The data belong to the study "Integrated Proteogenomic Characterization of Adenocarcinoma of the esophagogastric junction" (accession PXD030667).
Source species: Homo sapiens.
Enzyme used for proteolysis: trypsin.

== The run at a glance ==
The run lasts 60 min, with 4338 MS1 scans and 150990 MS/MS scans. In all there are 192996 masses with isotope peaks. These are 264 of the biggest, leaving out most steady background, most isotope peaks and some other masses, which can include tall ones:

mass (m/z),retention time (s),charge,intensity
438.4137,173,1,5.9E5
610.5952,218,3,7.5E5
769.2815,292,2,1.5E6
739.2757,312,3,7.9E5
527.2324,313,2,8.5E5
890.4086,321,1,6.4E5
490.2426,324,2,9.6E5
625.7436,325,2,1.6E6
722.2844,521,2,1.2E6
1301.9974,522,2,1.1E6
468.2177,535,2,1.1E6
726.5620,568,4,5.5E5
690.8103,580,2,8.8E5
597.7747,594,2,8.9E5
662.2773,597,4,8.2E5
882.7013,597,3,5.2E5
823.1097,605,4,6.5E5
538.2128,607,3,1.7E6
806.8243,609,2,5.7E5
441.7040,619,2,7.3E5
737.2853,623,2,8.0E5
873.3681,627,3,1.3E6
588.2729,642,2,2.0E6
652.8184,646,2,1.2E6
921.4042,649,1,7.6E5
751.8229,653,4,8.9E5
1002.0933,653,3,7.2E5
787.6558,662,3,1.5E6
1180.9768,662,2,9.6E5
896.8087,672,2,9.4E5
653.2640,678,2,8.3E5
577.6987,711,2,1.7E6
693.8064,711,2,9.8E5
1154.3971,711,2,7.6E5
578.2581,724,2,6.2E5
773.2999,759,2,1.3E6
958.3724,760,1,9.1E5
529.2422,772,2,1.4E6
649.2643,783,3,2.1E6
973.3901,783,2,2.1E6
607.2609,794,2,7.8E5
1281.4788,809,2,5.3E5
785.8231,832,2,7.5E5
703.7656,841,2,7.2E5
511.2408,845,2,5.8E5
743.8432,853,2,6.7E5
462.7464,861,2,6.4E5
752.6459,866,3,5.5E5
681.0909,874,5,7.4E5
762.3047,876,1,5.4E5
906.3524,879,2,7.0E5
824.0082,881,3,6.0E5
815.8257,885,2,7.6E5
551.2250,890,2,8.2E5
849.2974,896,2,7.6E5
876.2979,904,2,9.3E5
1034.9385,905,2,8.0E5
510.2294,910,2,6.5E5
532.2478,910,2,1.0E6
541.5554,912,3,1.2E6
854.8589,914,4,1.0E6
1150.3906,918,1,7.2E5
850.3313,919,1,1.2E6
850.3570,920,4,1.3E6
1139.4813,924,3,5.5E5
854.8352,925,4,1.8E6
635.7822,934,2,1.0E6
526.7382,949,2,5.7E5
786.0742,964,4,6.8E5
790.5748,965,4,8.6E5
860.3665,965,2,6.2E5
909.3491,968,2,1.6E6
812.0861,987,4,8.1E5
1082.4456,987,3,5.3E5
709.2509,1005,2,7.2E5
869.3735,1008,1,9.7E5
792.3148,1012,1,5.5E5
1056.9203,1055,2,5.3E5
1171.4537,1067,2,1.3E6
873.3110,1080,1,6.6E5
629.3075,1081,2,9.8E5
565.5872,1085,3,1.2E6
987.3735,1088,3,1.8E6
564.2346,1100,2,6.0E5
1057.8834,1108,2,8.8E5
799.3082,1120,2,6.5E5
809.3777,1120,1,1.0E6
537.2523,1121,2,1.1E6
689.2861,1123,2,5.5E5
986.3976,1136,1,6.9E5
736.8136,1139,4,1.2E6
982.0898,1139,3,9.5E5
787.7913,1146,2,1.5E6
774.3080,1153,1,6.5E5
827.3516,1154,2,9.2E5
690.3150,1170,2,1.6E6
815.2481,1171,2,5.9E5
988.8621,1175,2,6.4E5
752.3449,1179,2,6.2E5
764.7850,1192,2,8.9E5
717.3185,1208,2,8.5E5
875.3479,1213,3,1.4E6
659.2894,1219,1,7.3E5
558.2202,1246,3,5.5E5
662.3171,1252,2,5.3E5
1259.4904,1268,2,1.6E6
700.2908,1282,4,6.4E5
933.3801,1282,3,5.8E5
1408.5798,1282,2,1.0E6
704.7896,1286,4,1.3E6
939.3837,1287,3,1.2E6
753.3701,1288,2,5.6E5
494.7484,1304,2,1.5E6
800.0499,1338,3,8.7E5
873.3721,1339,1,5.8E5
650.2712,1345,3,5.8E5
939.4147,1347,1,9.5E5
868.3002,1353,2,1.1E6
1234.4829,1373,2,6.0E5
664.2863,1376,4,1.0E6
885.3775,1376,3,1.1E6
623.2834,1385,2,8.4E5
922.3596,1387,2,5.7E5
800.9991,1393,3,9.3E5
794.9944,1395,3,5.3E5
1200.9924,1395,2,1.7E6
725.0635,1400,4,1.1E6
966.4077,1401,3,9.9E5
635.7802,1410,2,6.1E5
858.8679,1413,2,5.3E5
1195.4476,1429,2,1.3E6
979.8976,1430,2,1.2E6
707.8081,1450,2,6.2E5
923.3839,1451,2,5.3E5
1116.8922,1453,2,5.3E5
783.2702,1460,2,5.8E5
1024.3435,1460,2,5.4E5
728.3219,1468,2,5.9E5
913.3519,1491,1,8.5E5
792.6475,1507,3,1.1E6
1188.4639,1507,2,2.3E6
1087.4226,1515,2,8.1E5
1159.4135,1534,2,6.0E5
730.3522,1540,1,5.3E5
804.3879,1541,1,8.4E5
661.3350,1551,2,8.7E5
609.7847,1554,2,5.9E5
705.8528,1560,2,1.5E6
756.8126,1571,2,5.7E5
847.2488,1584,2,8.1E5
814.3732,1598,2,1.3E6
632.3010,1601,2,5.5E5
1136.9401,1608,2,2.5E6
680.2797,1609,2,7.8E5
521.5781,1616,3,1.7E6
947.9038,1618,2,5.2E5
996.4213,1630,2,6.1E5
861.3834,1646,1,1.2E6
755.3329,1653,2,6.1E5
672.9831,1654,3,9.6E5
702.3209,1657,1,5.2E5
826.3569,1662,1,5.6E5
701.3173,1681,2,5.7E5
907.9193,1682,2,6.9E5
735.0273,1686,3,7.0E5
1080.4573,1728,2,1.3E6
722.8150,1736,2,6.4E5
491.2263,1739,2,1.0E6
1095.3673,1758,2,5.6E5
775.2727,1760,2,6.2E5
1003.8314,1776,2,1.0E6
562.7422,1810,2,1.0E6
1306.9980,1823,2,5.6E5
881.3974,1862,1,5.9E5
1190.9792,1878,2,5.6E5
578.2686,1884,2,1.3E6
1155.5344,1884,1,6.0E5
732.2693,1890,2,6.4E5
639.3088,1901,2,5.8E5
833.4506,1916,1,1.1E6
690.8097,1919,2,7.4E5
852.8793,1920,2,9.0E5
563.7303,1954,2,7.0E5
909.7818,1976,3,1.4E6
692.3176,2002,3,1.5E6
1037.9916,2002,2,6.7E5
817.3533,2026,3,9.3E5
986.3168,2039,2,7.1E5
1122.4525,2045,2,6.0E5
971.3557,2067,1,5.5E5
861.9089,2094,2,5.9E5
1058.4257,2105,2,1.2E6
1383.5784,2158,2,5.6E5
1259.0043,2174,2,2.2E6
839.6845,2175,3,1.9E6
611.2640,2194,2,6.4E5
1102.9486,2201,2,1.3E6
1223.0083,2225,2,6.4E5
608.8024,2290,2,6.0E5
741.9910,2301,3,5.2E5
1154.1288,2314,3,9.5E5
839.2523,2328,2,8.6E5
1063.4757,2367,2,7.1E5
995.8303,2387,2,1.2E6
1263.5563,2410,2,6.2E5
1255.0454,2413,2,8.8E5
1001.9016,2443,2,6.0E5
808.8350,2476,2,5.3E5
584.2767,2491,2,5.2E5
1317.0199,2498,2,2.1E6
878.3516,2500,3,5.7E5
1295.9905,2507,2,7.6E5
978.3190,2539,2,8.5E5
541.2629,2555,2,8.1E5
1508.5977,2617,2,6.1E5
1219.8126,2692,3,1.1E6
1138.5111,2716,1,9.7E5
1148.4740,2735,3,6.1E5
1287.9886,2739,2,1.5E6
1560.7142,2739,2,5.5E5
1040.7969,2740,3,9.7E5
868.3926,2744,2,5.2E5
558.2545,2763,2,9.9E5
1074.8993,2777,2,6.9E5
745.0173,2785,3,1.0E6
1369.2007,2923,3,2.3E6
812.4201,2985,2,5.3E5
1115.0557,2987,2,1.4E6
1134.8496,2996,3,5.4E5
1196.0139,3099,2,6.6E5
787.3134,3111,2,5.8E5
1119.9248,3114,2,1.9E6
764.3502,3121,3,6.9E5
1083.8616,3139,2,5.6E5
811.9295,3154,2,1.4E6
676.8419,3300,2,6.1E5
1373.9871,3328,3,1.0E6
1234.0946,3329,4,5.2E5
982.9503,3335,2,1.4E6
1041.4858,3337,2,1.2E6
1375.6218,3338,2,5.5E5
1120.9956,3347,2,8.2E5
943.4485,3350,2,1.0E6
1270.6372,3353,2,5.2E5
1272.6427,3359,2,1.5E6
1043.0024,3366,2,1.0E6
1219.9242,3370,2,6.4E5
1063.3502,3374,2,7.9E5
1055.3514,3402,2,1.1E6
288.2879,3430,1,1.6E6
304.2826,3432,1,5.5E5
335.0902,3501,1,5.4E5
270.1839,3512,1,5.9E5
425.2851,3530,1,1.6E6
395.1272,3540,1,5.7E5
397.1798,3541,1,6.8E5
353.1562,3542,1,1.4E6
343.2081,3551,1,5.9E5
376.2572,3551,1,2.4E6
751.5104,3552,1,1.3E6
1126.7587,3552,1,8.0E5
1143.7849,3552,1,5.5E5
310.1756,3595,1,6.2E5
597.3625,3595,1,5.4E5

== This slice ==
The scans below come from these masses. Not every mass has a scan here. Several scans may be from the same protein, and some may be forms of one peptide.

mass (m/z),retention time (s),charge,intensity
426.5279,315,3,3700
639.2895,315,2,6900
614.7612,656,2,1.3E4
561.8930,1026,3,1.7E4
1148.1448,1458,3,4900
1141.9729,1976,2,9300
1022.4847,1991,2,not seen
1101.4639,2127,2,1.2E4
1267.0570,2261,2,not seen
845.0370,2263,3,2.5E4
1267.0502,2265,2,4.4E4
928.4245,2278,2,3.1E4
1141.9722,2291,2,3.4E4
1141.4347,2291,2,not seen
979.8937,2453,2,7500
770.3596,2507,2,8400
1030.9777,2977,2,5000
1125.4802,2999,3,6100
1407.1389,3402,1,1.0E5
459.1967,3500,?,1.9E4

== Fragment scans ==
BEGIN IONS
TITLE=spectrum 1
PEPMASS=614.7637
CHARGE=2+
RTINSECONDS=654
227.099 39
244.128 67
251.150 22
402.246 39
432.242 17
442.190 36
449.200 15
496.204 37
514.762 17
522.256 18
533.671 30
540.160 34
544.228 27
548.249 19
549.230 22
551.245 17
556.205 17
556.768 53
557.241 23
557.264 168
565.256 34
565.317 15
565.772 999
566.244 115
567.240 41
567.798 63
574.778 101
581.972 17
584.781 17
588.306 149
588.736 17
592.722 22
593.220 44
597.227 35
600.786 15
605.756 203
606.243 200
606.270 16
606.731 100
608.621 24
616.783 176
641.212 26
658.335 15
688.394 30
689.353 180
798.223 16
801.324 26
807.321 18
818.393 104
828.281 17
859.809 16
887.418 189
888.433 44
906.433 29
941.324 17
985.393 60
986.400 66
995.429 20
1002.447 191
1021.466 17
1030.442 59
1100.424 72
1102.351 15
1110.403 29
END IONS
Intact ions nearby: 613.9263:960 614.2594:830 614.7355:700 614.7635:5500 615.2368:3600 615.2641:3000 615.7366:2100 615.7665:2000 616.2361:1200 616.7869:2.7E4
Best hit: KDS(ph)ETGENIR
ID confidence: 99%
Interpreted peaks:
  227.099 b2-17
  244.128 b2
  402.246 y3
  442.190 b4-98
  540.160 b4
  565.772 parent-98^2
  588.306 y5
  605.756 parent-18^2
  606.243 parent-17^2
  641.212 b5
  689.353 y6
  818.393 y7
  887.418 y8-98
  941.324 b8
  985.393 y8
  986.400 y8 13C
  1002.447 y9-98
  1100.424 y9

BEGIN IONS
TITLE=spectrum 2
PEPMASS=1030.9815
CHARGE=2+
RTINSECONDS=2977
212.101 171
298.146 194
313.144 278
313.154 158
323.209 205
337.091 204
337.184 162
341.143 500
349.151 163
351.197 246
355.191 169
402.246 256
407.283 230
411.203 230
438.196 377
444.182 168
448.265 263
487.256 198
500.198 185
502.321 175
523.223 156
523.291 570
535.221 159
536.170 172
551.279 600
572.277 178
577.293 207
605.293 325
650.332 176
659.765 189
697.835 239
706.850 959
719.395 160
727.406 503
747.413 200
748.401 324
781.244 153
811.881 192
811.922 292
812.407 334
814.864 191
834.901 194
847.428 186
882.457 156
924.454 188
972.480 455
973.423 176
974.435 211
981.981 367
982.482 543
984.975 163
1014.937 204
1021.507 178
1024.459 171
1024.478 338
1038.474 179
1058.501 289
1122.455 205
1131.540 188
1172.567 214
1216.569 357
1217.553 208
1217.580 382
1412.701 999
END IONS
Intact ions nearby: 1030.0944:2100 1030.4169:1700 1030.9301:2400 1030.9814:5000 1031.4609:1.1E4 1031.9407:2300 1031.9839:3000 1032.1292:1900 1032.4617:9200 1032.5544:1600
Best hit: AES(ph)APLPVSADDTPEVLNR
ID confidence: 90%
Interpreted peaks:
  341.143 b4-98
  402.246 y3
  438.196 b5-98
  536.170 b5
  551.279 b6-98
  697.835 y13-18^2
  706.850 y13^2
  727.406 y6
  747.413 b8-98
  811.922 y15^2
  847.428 y16^2
  981.981 parent-98^2
  982.482 parent-98^2 13C
  1058.501 y9
  1216.569 y11
  1217.580 y11 13C
  1412.701 y13

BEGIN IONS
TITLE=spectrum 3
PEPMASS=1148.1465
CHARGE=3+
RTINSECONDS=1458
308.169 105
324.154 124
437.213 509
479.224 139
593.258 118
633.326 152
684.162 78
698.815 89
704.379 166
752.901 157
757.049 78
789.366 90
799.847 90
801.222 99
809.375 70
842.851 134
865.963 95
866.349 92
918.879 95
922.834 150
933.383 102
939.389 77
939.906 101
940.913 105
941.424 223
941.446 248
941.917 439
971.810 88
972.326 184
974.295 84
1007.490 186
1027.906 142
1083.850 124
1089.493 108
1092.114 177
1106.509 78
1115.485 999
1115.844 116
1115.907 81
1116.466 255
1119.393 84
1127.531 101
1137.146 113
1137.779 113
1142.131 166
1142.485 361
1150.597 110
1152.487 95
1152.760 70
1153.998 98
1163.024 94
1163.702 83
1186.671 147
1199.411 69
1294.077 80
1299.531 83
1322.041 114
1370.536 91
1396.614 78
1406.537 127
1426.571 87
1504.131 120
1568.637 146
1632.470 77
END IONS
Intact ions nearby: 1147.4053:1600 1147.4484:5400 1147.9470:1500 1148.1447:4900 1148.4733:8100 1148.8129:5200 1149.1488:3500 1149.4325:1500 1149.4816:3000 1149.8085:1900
Best hit: VAHEPVAPPEDKESESEAKVDGET(ph)AS(ph)DSESR
ID confidence: 10%
Could also be: VAHEPVAPPEDKES(ph)ESEAKVDGETAS(ph)DSESR, 10%; VAHEPVAPPEDKESES(ph)EAKVDGETAS(ph)DSESR, 10%; VAHEPVAPPEDKES(ph)ES(ph)EAKVDGETASDSESR, 5%
Interpreted peaks, taking the likeliest candidate:
  308.169 b3
  324.154 internal PPE
  437.213 b4
  593.258 y5
  633.326 b6
  704.379 b7
  1007.490 b19-17^2
  1115.485 parent-98^3
  1142.131 parent-18^3
  1142.485 parent-17^3

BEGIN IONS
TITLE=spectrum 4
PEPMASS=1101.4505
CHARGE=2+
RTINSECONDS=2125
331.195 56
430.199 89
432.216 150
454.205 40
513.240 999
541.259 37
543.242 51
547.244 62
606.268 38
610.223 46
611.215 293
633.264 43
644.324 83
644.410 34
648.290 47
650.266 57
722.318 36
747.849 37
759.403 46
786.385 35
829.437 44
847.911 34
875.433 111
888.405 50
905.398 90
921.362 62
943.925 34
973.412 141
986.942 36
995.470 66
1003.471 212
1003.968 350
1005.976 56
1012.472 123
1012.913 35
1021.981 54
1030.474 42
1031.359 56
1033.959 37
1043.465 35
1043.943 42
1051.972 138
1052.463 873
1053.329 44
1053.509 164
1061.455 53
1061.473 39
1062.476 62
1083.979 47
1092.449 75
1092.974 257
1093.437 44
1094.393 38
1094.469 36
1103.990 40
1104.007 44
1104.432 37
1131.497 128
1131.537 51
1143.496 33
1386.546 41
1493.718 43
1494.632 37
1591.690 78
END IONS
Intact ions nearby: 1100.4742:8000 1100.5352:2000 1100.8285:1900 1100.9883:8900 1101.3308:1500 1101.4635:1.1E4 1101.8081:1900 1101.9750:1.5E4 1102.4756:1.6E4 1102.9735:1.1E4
Best hit: SRDAT(ph)PPVS(ph)PINMEDQER
ID confidence: 80%
Could also be: S(ph)RDATPPVS(ph)PINMEDQER, 10%
Interpreted peaks, taking the likeliest candidate:
  430.199 b4
  432.216 y3
  513.240 b5-98
  547.244 y4
  611.215 b5
  921.362 y7
  973.412 b9-98
  1052.463 parent-98^2
  1092.449 parent-18^2
  1131.497 y9
  1493.718 y13-98
  1494.632 y12
  1591.690 y13

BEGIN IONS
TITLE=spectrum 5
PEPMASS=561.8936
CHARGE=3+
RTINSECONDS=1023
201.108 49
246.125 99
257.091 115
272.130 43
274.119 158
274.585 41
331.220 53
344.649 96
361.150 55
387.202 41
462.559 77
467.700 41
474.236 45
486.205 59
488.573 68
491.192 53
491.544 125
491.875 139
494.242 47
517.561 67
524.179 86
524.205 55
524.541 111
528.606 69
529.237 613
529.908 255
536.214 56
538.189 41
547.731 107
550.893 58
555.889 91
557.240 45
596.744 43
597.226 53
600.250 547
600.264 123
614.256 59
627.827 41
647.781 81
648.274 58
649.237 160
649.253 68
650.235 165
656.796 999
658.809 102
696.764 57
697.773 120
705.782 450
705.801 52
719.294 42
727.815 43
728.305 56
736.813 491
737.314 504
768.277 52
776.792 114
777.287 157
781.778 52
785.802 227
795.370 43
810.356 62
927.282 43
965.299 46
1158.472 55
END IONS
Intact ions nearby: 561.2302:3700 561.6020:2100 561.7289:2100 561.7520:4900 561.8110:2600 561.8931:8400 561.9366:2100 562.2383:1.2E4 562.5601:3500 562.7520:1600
Best hit: LC(cam)LSEHS(ph)SEDDRR
ID confidence: 50%
Could also be: LC(cam)LSEHSS(ph)EDDRR, 35%; LC(cam)LS(ph)EHSSEDDRR, 10%
Interpreted peaks, taking the likeliest candidate:
  246.125 a2
  272.130 y4-18^2
  274.119 b2
  331.220 y2
  361.150 internal C(cam)LS
  387.202 b3
  474.236 b4
  524.205 y12^3
  529.237 parent-98^3
  555.889 parent-18^3
  597.226 y9-17^2
  600.250 y10-98^2
  649.237 y10^2
  656.796 y11-98^2
  705.782 y11^2
  736.813 y12-98^2
  737.314 y12-98^2 13C
  776.792 y12-18^2
  777.287 y12-17^2
  785.802 y12^2

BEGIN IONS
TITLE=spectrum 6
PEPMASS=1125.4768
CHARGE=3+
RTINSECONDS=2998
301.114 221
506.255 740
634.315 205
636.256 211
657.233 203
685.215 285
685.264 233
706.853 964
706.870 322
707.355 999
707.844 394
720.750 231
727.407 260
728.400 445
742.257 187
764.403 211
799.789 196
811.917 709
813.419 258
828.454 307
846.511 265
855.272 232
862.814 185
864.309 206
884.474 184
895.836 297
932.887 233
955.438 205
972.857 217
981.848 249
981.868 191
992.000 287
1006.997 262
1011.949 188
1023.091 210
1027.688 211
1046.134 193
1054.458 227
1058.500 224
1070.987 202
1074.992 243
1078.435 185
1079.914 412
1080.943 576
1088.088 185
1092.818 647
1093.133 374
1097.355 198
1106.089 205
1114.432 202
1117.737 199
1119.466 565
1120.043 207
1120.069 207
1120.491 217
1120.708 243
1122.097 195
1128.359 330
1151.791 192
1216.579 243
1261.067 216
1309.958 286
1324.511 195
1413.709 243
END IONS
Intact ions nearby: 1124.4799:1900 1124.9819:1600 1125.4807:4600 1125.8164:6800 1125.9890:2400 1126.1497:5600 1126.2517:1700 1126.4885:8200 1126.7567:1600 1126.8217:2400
Best hit: VDGETAS(ph)DSESRAES(ph)APLPVSADDTPEVLNR
ID confidence: 10%
Could also be: VDGETAS(ph)DSES(ph)RAESAPLPVSADDTPEVLNR, 10%; VDGET(ph)ASDSESRAES(ph)APLPVSADDTPEVLNR, 5%; VDGETAS(ph)DS(ph)ESRAESAPLPVSADDTPEVLNR, 5%
Interpreted peaks, taking the likeliest candidate:
  706.853 y13^2
  707.355 y13^2 13C
  727.407 y6
  811.917 y15^2
  828.454 y7
  855.272 b8
  932.887 b18-98^2
  972.857 b18-18^2
  981.868 b18^2
  1058.500 y9
  1092.818 parent-98^3
  1114.432 b21-18^2
  1119.466 parent-18^3
  1216.579 y11
  1324.511 b25^2

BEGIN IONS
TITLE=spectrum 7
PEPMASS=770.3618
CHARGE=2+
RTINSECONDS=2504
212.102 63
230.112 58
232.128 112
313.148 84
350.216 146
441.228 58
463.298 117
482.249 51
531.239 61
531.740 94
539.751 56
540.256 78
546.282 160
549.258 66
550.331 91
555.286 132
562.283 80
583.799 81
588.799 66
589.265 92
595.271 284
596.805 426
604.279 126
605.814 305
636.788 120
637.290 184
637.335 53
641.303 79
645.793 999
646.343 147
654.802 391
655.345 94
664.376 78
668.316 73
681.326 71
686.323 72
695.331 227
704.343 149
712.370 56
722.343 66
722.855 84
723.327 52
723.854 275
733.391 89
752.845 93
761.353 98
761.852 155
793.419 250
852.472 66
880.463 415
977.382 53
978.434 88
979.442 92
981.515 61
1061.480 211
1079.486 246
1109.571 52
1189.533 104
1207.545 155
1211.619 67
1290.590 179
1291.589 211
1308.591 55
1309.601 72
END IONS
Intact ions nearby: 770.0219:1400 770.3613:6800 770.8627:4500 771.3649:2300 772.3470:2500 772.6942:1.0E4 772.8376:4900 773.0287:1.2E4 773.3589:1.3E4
Best hit: IVHLSNS(ph)FTQTVN
ID confidence: 98%
Interpreted peaks:
  212.102 internal TQ-18
  230.112 internal TQ
  232.128 y2
  350.216 b3
  463.298 b4
  531.239 b9-18^2
  531.740 b9-17^2
  540.256 b9^2
  550.331 b5
  555.286 b10-98^2
  562.283 y5
  595.271 b10-18^2
  604.279 b10^2
  605.814 b11-98^2
  645.793 b11-18^2
  654.802 b11^2
  655.345 b12-98^2
  664.376 b6
  695.331 b12-18^2
  704.343 b12^2
  733.391 b7-98
  761.353 parent-18^2
  761.852 parent-17^2
  880.463 b8-98
  978.434 b8
  979.442 y9-98
  981.515 b9-98
  1061.480 b9-18
  1079.486 b9
  1109.571 b10-98
  1189.533 b10-18
  1207.545 b10
  1290.590 b11-18
  1291.589 b11-18 13C
  1308.591 b11
  1309.601 b11 13C

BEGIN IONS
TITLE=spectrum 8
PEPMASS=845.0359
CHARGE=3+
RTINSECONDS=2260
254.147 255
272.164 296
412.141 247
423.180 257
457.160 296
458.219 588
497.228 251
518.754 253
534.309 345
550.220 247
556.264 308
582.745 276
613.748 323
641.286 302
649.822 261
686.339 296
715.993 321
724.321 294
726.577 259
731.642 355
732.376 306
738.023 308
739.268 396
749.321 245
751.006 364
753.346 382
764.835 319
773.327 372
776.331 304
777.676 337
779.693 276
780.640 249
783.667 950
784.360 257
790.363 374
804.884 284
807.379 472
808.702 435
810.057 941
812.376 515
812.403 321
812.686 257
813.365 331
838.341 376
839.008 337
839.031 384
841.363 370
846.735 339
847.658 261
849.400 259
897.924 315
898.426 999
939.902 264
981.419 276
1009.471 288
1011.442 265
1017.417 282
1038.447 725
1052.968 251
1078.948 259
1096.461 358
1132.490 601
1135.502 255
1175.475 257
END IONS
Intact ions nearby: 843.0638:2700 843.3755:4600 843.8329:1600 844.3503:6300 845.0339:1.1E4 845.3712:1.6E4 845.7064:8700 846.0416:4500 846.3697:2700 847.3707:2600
Best hit: LASADGGS(ph)PEEEEDGEREPLLPR
ID confidence: 60%
Interpreted peaks:
  254.147 b3-18
  272.164 b3
  458.219 b5
  497.228 b6-18
  641.286 b8-98
  739.268 b8
  783.667 y21^3
  812.376 parent-98^3
  839.031 parent-18^3
  849.400 y14^2
  897.924 y15^2
  981.419 y16^2
  1038.447 y18^2

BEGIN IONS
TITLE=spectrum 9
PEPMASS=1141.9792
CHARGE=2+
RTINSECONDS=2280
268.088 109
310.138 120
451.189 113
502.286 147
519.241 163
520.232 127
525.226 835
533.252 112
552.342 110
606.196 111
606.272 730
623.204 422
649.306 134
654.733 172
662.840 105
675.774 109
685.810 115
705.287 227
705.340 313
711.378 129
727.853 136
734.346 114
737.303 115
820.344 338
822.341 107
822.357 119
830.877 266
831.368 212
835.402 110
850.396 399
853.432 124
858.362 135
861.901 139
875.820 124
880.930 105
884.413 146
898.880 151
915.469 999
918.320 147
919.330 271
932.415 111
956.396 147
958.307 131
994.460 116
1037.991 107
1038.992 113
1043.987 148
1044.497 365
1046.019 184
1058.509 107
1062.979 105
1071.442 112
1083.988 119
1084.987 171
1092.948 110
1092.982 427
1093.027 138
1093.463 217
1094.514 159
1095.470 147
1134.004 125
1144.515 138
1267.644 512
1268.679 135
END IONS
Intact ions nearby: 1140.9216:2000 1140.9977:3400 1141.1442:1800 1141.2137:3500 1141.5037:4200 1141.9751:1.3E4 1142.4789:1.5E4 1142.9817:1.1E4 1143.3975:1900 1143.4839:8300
Best hit: T(ph)PESQPDT(ph)PPGTPLVSQDEK
ID confidence: 85%
Could also be: TPES(ph)QPDT(ph)PPGTPLVSQDEK, 5%
Interpreted peaks, taking the likeliest candidate:
  310.138 b3-98
  519.241 y4
  525.226 b5-98
  606.272 y5
  623.204 b5
  705.340 y6
  737.303 b7-98
  822.357 y15-17^2
  830.877 y15^2
  915.469 y8
  918.320 b8-98
  1092.982 parent-98^2
  1267.644 y12

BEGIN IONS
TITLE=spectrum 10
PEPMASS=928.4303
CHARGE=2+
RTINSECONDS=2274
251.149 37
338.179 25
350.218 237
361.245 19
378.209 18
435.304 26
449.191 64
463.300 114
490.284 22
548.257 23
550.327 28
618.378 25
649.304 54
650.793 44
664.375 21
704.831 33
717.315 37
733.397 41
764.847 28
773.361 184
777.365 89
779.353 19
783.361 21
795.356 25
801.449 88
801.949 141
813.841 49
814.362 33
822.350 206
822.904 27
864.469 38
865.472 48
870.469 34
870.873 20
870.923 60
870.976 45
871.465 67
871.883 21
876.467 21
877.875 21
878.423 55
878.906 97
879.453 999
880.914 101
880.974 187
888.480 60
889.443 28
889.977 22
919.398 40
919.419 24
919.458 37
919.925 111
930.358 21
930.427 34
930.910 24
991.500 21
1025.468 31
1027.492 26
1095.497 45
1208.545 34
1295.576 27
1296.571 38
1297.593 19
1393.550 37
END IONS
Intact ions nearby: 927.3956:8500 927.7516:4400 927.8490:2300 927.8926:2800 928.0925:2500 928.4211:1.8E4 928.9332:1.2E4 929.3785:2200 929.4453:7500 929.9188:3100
Relative to scan 7, the neutral mass is about 316.14 Da heavier. The peaks in common include scan 7's b3, b4, b5 and b6. Shifted by that mass: scan 7's y2 to 548.257 (y4 here).
Best hit: IVHLSNS(ph)FTQTVNC(cam)R
ID confidence: 98%
Interpreted peaks:
  251.149 internal HL
  338.179 internal HLS
  350.218 b3
  435.304 a4
  449.191 y3
  463.300 b4
  548.257 y4
  550.327 b5
  649.304 y5
  664.375 b6
  704.831 y12-98^2
  733.397 b7-98
  773.361 y13-98^2
  777.365 y6
  813.841 y13-17^2
  822.350 y13^2
  871.883 y14^2
  919.419 parent-18^2
  1025.468 y8
  1208.545 y10-98
  1295.576 y11-98
  1296.571 y11-98 13C
  1393.550 y11

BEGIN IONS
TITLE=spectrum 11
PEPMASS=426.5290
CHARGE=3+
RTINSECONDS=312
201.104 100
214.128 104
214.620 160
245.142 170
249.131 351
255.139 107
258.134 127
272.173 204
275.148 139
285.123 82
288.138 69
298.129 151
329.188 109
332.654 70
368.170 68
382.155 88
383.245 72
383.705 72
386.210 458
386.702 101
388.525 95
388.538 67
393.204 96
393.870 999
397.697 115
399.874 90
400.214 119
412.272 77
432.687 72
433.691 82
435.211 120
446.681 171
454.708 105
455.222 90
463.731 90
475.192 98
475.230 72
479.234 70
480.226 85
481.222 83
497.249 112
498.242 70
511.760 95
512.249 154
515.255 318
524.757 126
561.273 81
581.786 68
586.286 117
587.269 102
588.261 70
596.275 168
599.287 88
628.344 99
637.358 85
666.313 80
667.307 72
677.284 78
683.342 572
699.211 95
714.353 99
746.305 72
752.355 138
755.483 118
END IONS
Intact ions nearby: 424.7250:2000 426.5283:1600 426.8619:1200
Best hit: RRDS(ph)PAEGGPR
ID confidence: 99%
Interpreted peaks:
  214.620 b3^2
  249.131 b4-98^2
  255.139 y2-17
  258.134 y5^2
  272.173 y2
  329.188 y3
  382.155 b6^2
  386.210 y4
  393.870 parent-98^3
  397.697 b7-98^2
  446.681 b7^2
  454.708 b9-98^2
  475.192 b8^2
  497.249 b4-98
  512.249 y10-98^2
  515.255 y5
  586.286 y6
  666.313 y7-17
  683.342 y7
  746.305 b6-17
  752.355 y8-98

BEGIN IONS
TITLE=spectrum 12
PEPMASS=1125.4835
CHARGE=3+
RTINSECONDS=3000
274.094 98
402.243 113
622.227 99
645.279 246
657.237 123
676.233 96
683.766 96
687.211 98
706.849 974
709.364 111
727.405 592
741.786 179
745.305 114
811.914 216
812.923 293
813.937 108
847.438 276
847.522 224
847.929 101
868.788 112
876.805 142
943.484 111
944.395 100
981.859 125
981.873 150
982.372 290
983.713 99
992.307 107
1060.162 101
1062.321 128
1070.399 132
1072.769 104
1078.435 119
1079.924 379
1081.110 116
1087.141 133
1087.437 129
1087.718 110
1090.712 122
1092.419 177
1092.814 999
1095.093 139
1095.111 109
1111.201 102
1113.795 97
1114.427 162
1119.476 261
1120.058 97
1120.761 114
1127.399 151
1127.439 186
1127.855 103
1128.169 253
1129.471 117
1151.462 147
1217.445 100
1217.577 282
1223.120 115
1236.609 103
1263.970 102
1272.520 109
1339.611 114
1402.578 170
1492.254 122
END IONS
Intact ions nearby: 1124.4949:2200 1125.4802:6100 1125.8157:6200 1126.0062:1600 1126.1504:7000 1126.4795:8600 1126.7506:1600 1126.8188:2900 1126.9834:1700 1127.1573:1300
Best hit: VDGETAS(ph)DS(ph)ESRAESAPLPVSADDTPEVLNR
ID confidence: 10%
Could also be: VDGETAS(ph)DSES(ph)RAESAPLPVSADDTPEVLNR, 10%; VDGETAS(ph)DSESRAES(ph)APLPVSADDTPEVLNR, 5%; VDGET(ph)ASDS(ph)ESRAESAPLPVSADDTPEVLNR, 5%
Interpreted peaks, taking the likeliest candidate:
  402.243 y3
  706.849 y13^2
  727.405 y6
  811.914 y15^2
  847.438 y16^2
  876.805 b16^2
  943.484 y8
  981.873 b18^2
  982.372 b18^2 13C
  1079.924 b20^2
  1092.814 parent-98^3
  1114.427 b21-18^2
  1119.476 parent-18^3

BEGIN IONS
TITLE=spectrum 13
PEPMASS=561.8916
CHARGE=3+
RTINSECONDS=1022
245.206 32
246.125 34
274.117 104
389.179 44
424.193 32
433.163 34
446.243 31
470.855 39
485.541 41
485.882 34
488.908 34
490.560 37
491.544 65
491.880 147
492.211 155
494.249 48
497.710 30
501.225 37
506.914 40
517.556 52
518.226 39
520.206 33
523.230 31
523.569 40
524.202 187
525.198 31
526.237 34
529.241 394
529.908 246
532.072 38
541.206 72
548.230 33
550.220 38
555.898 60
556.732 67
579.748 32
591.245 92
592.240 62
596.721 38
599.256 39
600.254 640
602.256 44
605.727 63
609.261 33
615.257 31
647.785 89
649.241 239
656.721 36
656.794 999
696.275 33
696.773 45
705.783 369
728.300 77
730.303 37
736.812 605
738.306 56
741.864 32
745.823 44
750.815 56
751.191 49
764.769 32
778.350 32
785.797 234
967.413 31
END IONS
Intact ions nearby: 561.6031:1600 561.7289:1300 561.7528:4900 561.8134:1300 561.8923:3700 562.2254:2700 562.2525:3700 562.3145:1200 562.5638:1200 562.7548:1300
Best hit: LC(cam)LSEHS(ph)SEDDRR
ID confidence: 85%
Could also be: LC(cam)LSEHSS(ph)EDDRR, 15%
Interpreted peaks, taking the likeliest candidate:
  246.125 a2
  274.117 b2
  389.179 y6^2
  433.163 y10^3
  446.243 y3
  470.855 y11^3
  492.211 y8-98^2
  524.202 y12^3
  529.241 parent-98^3
  541.206 y8^2
  555.898 parent-18^3
  556.732 y9-98^2
  596.721 y9-18^2
  600.254 y10-98^2
  605.727 y9^2
  649.241 y10^2
  656.794 y11-98^2
  696.773 y11-18^2
  705.783 y11^2
  736.812 y12-98^2
  785.797 y12^2

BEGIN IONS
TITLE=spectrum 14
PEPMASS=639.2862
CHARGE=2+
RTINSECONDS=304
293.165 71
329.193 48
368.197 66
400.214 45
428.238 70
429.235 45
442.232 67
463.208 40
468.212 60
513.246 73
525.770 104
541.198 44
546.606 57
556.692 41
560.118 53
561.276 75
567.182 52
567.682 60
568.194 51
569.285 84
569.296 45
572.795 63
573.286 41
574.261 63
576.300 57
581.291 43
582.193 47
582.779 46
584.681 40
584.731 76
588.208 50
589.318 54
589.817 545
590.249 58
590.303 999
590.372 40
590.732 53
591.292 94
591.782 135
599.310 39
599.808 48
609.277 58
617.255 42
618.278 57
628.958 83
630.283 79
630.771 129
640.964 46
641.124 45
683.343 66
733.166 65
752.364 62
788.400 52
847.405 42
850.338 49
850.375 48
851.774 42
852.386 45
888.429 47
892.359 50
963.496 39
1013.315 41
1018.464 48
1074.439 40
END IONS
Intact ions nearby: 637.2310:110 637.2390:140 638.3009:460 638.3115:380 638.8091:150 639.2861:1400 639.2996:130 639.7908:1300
Best hit: RRDS(ph)PAEGGPR
ID confidence: 90%
Interpreted peaks:
  329.193 y3
  428.238 b3
  590.303 parent-98^2
  630.283 parent-18^2
  630.771 parent-17^2
  683.343 y7
  752.364 y8-98
  850.338 y8
  892.359 b7

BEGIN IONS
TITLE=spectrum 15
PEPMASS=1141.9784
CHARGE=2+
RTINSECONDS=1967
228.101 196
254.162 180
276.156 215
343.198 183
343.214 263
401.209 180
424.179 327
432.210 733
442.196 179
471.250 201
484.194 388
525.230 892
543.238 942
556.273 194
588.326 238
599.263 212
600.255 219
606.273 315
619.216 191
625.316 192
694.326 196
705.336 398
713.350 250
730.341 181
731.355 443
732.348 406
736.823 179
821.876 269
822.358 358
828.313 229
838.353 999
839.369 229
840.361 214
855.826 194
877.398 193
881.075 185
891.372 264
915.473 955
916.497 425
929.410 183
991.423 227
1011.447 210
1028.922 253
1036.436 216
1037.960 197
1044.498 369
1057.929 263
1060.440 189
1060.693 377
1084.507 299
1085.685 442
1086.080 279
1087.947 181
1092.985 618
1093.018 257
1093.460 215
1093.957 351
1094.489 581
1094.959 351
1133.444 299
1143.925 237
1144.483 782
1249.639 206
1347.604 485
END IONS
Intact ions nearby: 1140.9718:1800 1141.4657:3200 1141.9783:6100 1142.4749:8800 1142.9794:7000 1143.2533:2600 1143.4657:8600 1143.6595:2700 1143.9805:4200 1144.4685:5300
Same precursor as scan 9, but 5 min earlier. A modification may sit on another residue here, which would move the fragments between the two sites. The peaks in common include scan 9's y5, y6 and y8.
Best hit: TPESQPDT(ph)PPGT(ph)PLVSQDEK
ID confidence: 75%
Could also be: T(ph)PESQPDTPPGT(ph)PLVSQDEK, 15%
Interpreted peaks, taking the likeliest candidate:
  276.156 y2
  525.230 b5-18
  543.238 b5
  606.273 y5
  625.316 y12-98^2
  705.336 y6
  821.876 y15-98^2
  838.353 b8-98
  915.473 y8
  929.410 y17-98^2
  1092.985 parent-98^2
  1133.444 parent-17^2
  1249.639 y12-98
  1347.604 y12

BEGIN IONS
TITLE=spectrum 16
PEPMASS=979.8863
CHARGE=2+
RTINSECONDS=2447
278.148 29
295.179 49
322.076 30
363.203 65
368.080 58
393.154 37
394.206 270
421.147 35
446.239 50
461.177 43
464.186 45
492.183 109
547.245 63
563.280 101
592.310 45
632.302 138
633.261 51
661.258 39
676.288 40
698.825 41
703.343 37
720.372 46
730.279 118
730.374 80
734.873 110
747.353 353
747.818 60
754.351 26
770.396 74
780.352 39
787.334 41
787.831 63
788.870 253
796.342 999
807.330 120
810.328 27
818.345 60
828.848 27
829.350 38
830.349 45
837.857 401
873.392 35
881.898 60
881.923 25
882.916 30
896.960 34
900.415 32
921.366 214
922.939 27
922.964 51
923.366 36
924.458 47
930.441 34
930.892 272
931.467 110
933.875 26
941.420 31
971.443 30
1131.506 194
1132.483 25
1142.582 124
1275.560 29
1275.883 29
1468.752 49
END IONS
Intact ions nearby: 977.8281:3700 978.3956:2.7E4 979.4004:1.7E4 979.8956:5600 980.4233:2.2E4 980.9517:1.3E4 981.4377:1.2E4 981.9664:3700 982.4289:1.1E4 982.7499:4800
Best hit: DAT(ph)PPVS(ph)PINMEDQER
ID confidence: 99%
Interpreted peaks:
  368.080 b3
  461.177 internal PPVS(ph)
  492.183 internal S(ph)PIN
  547.245 y4
  563.280 b6-98
  633.261 a6
  661.258 b6
  676.288 y5
  698.825 y12-98^2
  730.279 b7-98
  747.353 y13-98^2
  747.818 y12^2
  787.334 y13-18^2
  787.831 y13-17^2
  796.342 y13^2
  807.330 y6
  837.857 y14-98^2
  921.366 y7
  930.892 parent-98^2
  1131.506 y9

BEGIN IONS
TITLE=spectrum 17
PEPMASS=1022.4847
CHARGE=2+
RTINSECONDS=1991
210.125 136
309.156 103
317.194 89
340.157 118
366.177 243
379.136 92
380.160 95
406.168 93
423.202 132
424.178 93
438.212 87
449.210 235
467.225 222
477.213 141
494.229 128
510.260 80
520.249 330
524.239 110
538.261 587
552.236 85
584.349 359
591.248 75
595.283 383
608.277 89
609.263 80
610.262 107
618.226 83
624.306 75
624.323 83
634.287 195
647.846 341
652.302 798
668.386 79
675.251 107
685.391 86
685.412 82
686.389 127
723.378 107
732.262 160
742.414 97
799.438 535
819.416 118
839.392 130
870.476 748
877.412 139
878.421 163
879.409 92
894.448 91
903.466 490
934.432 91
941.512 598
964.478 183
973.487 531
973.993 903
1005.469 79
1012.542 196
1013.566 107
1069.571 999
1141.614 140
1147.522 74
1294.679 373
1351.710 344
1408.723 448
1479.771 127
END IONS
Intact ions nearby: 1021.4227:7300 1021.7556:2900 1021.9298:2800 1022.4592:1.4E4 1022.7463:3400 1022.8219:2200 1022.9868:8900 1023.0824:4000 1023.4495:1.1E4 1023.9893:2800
Best hit: AS(ph)PAGTAGGPGAGAAAGGTGPLAAR
ID confidence: 99%
Interpreted peaks:
  309.156 b4-98
  317.194 y3
  366.177 b5-98
  467.225 b6-98
  538.261 b7-98
  584.349 y6
  595.283 b8-98
  618.226 b7-18
  647.846 y16^2
  652.302 b9-98
  675.251 b8-18
  685.391 y7
  732.262 b9-18
  742.414 y8
  799.438 y9
  819.416 y21^2
  870.476 y10
  877.412 b12-98
  894.448 y23-18^2
  903.466 y23^2
  934.432 b13-98
  941.512 y11
  973.487 parent-98^2
  973.993 parent-98^2 13C
  1005.469 b14-98
  1012.542 y12
  1069.571 y13
  1294.679 y16
  1351.710 y17
  1408.723 y18
  1479.771 y19

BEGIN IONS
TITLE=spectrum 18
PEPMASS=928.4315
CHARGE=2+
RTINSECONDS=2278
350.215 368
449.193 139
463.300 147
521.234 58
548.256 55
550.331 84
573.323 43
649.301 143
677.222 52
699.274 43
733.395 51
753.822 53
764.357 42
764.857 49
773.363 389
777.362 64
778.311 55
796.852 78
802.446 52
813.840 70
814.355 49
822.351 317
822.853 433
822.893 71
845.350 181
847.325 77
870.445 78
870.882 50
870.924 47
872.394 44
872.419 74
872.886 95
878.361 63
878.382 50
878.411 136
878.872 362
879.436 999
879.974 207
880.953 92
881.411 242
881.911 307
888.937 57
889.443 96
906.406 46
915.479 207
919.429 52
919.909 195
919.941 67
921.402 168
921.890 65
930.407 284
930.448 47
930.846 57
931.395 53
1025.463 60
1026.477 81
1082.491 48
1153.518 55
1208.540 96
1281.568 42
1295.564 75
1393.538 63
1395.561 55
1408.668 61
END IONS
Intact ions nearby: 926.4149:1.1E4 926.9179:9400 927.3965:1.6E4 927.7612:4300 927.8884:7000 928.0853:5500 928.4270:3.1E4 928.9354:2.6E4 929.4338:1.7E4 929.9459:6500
The same precursor as scan 10 and at about the same time. Recurring here: that scan's b5, y3, y4, y5, y6, y8, y11 and y13^2.
Best hit: IVHLSNS(ph)FTQTVNC(cam)R
ID confidence: 95%
Interpreted peaks:
  350.215 b3
  449.193 y3
  463.300 b4
  548.256 y4
  550.331 b5
  649.301 y5
  733.395 b7-98
  753.822 y12^2
  773.363 y13-98^2
  777.362 y6
  813.840 y13-17^2
  814.355 b7-17
  822.351 y13^2
  822.853 y13^2 13C
  822.893 y14-98^2
  878.411 y7
  879.436 parent-98^2
  919.429 parent-18^2
  919.909 parent-17^2
  1025.463 y8
  1208.540 y10-98
  1295.564 y11-98
  1393.538 y11
  1408.668 y12-98

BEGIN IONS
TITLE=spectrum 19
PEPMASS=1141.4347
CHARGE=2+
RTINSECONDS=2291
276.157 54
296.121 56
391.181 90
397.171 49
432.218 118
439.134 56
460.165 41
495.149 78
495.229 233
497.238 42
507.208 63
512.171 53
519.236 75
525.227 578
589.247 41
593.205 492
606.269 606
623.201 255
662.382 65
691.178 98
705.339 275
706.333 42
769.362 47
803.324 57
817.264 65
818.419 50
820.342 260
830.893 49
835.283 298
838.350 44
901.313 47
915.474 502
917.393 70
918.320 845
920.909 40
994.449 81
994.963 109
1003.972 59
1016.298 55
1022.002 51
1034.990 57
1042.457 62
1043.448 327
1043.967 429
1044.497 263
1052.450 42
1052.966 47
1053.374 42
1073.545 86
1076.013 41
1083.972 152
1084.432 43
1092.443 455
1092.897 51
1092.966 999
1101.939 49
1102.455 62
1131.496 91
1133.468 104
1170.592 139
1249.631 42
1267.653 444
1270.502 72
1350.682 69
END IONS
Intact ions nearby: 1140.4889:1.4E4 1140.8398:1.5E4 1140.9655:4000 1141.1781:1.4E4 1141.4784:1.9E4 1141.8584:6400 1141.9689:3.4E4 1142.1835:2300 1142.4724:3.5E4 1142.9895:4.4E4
Best hit: S(ph)RDAT(ph)PPVS(ph)PINMEDQER
ID confidence: 40%
Interpreted peaks:
  432.218 y3
  439.134 b3
  593.205 b5-98
  691.178 b5
  1053.374 b9-98
  1092.443 parent-98^2
  1131.496 y9

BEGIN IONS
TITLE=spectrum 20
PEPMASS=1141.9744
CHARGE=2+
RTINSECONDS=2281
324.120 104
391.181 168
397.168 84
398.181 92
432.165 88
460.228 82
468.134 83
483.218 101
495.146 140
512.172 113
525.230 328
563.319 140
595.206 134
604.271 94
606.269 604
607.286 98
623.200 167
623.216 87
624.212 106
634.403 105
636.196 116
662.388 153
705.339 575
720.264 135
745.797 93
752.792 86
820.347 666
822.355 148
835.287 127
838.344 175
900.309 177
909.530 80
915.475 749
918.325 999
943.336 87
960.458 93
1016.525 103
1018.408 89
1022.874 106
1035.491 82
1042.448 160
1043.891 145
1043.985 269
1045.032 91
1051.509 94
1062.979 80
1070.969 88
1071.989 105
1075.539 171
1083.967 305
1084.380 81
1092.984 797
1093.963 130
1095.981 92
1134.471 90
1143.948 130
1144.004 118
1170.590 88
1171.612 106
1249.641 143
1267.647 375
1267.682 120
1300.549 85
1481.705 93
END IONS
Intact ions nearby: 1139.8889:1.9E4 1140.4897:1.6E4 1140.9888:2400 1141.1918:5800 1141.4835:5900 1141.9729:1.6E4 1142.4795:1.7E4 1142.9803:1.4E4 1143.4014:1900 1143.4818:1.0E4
Same precursor as scan 9 and at about the same time. A modification may sit on another residue here, which would move the fragments between the two sites. The peaks in common include that scan's b5, y5, y6, y8 and y12.
Best hit: TPES(ph)QPDT(ph)PPGTPLVSQDEK
ID confidence: 75%
Could also be: T(ph)PESQPDT(ph)PPGTPLVSQDEK, 20%
Interpreted peaks, taking the likeliest candidate:
  391.181 y3
  397.168 b4-98
  495.146 b4
  525.230 b5-98
  563.319 internal PPGTPL
  595.206 a5
  606.269 y5
  623.200 b5
  705.339 y6
  720.264 b6
  822.355 y15-17^2
  835.287 b7
  915.475 y8
  918.325 b8-98
  1016.525 y9
  1042.448 y19-98^2
  1092.984 parent-98^2
  1170.590 y11
  1249.641 y12-18
  1267.647 y12

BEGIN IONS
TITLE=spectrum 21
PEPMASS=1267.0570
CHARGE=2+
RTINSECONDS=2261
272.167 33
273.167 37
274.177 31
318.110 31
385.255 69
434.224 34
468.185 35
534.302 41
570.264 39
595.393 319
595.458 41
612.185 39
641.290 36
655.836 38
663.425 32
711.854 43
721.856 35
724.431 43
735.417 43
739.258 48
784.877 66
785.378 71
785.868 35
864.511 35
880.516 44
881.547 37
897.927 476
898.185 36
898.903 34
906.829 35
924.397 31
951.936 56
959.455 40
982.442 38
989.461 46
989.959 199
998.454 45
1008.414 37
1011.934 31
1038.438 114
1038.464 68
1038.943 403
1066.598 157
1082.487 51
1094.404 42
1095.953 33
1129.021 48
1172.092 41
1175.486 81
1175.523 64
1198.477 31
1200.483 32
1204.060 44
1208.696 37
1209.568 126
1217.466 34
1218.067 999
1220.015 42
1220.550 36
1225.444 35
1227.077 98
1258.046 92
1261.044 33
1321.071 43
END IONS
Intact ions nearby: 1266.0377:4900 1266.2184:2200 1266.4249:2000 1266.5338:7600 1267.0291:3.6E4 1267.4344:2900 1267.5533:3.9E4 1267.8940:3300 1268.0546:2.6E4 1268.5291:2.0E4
Best hit: LASADGGS(ph)PEEEEDGEREPLLPR
ID confidence: 99%
Interpreted peaks:
  272.167 y2
  385.255 y3
  595.393 y5
  641.290 b8-98
  655.836 y11^2
  711.854 y12-17^2
  724.431 y6
  739.258 b8
  784.877 y13^2
  785.378 y13^2 13C
  897.927 y15^2
  989.461 y18-98^2
  1038.438 y18^2
  1066.598 y9
  1082.487 b21-98^2
  1094.404 b11
  1095.953 y19^2
  1218.067 parent-98^2
  1258.046 parent-18^2

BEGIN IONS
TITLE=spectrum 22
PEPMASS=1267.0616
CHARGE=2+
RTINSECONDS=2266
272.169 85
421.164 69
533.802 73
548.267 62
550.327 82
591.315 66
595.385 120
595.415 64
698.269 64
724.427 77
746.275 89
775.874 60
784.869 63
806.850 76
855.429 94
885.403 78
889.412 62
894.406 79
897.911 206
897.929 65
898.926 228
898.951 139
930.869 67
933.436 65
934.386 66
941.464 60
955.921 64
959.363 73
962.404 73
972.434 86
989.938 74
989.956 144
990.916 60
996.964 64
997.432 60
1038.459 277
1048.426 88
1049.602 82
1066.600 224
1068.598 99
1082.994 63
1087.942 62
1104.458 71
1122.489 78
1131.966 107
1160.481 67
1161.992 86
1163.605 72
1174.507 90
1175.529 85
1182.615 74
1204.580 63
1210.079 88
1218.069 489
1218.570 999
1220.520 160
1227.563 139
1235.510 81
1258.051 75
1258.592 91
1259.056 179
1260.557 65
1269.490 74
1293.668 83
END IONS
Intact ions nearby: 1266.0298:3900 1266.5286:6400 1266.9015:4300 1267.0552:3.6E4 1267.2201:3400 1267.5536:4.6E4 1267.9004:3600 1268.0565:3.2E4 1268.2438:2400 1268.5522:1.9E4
Same precursor as scan 21 and at about the same time. Shared peaks include that scan's y2, y5, y6, y9, y13^2, y15^2 and y18^2.
Best hit: LASADGGS(ph)PEEEEDGEREPLLPR
ID confidence: 50%
Could also be: LAS(ph)ADGGSPEEEEDGEREPLLPR, 40%
Interpreted peaks, taking the likeliest candidate:
  272.169 y2
  595.385 y5
  724.427 y6
  775.874 y13-18^2
  784.869 y13^2
  889.412 y15-17^2
  897.929 y15^2
  972.434 y16-18^2
  1038.459 y18^2
  1066.600 y9
  1122.489 b21-18^2
  1163.605 y10-18
  1218.069 parent-98^2
  1218.570 parent-98^2 13C
  1258.051 parent-18^2
  1293.668 y11-17

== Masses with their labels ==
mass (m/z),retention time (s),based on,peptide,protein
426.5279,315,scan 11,RRDS(ph)PAEGGPR,UNKL
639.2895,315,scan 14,RRDS(ph)PAEGGPR,UNKL
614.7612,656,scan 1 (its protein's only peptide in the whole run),KDS(ph)ETGENIR,HSPA9 (rests on one peptide)
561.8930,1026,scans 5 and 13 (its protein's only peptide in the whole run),LC(cam)LSEHS(ph)SEDDRR (site uncertain),RECK (rests on one peptide)
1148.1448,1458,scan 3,VAHEPVAPPEDKESESEAKVDGET(ph)AS(ph)DSESR (only a guess),"CDS2, if the peptide is right"
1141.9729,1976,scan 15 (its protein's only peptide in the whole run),TPESQPDT(ph)PPGT(ph)PLVSQDEK (site uncertain),PNKP (rests on one peptide)
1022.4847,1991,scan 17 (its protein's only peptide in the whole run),AS(ph)PAGTAGGPGAGAAAGGTGPLAAR,TAF10 (rests on one peptide)
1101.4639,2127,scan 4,SRDAT(ph)PPVS(ph)PINMEDQER (site uncertain),JUNB
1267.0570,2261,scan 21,LASADGGS(ph)PEEEEDGEREPLLPR,PI4K2B
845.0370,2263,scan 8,LASADGGS(ph)PEEEEDGEREPLLPR (uncertain),"PI4K2B, if the peptide is right"
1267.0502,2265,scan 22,LASADGGS(ph)PEEEEDGEREPLLPR (site uncertain),PI4K2B
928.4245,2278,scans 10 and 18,IVHLSNS(ph)FTQTVNC(cam)R,PI4K2B
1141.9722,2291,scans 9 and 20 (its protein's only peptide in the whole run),T(ph)PESQPDT(ph)PPGTPLVSQDEK (site uncertain),PNKP (rests on one peptide)
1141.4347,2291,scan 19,S(ph)RDAT(ph)PPVS(ph)PINMEDQER (only a guess),"JUNB, if the peptide is right"
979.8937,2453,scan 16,DAT(ph)PPVS(ph)PINMEDQER,JUNB
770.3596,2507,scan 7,IVHLSNS(ph)FTQTVN,PI4K2B
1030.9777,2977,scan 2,AES(ph)APLPVSADDTPEVLNR,CDS2
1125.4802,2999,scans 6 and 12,VDGETAS(ph)DSESRAES(ph)APLPVSADDTPEVLNR (only a guess),"CDS2, if the peptide is right"
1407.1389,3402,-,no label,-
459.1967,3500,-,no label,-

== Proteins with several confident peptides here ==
- Scans 4 and 16: 2 peptides of Transcription factor JunB (JUNB, P17275). These scans cover residues 251-268 of its 347 residues. Scan 19 may belong here too.
- Scans 7, 10, 18, 21 and 22: 3 peptides of Phosphatidylinositol 4-kinase type 2-beta (PI4K2B, Q8TCG2). These scans cover residues 10-32 and 460-474 of its 481 residues. Scan 8 may belong here too.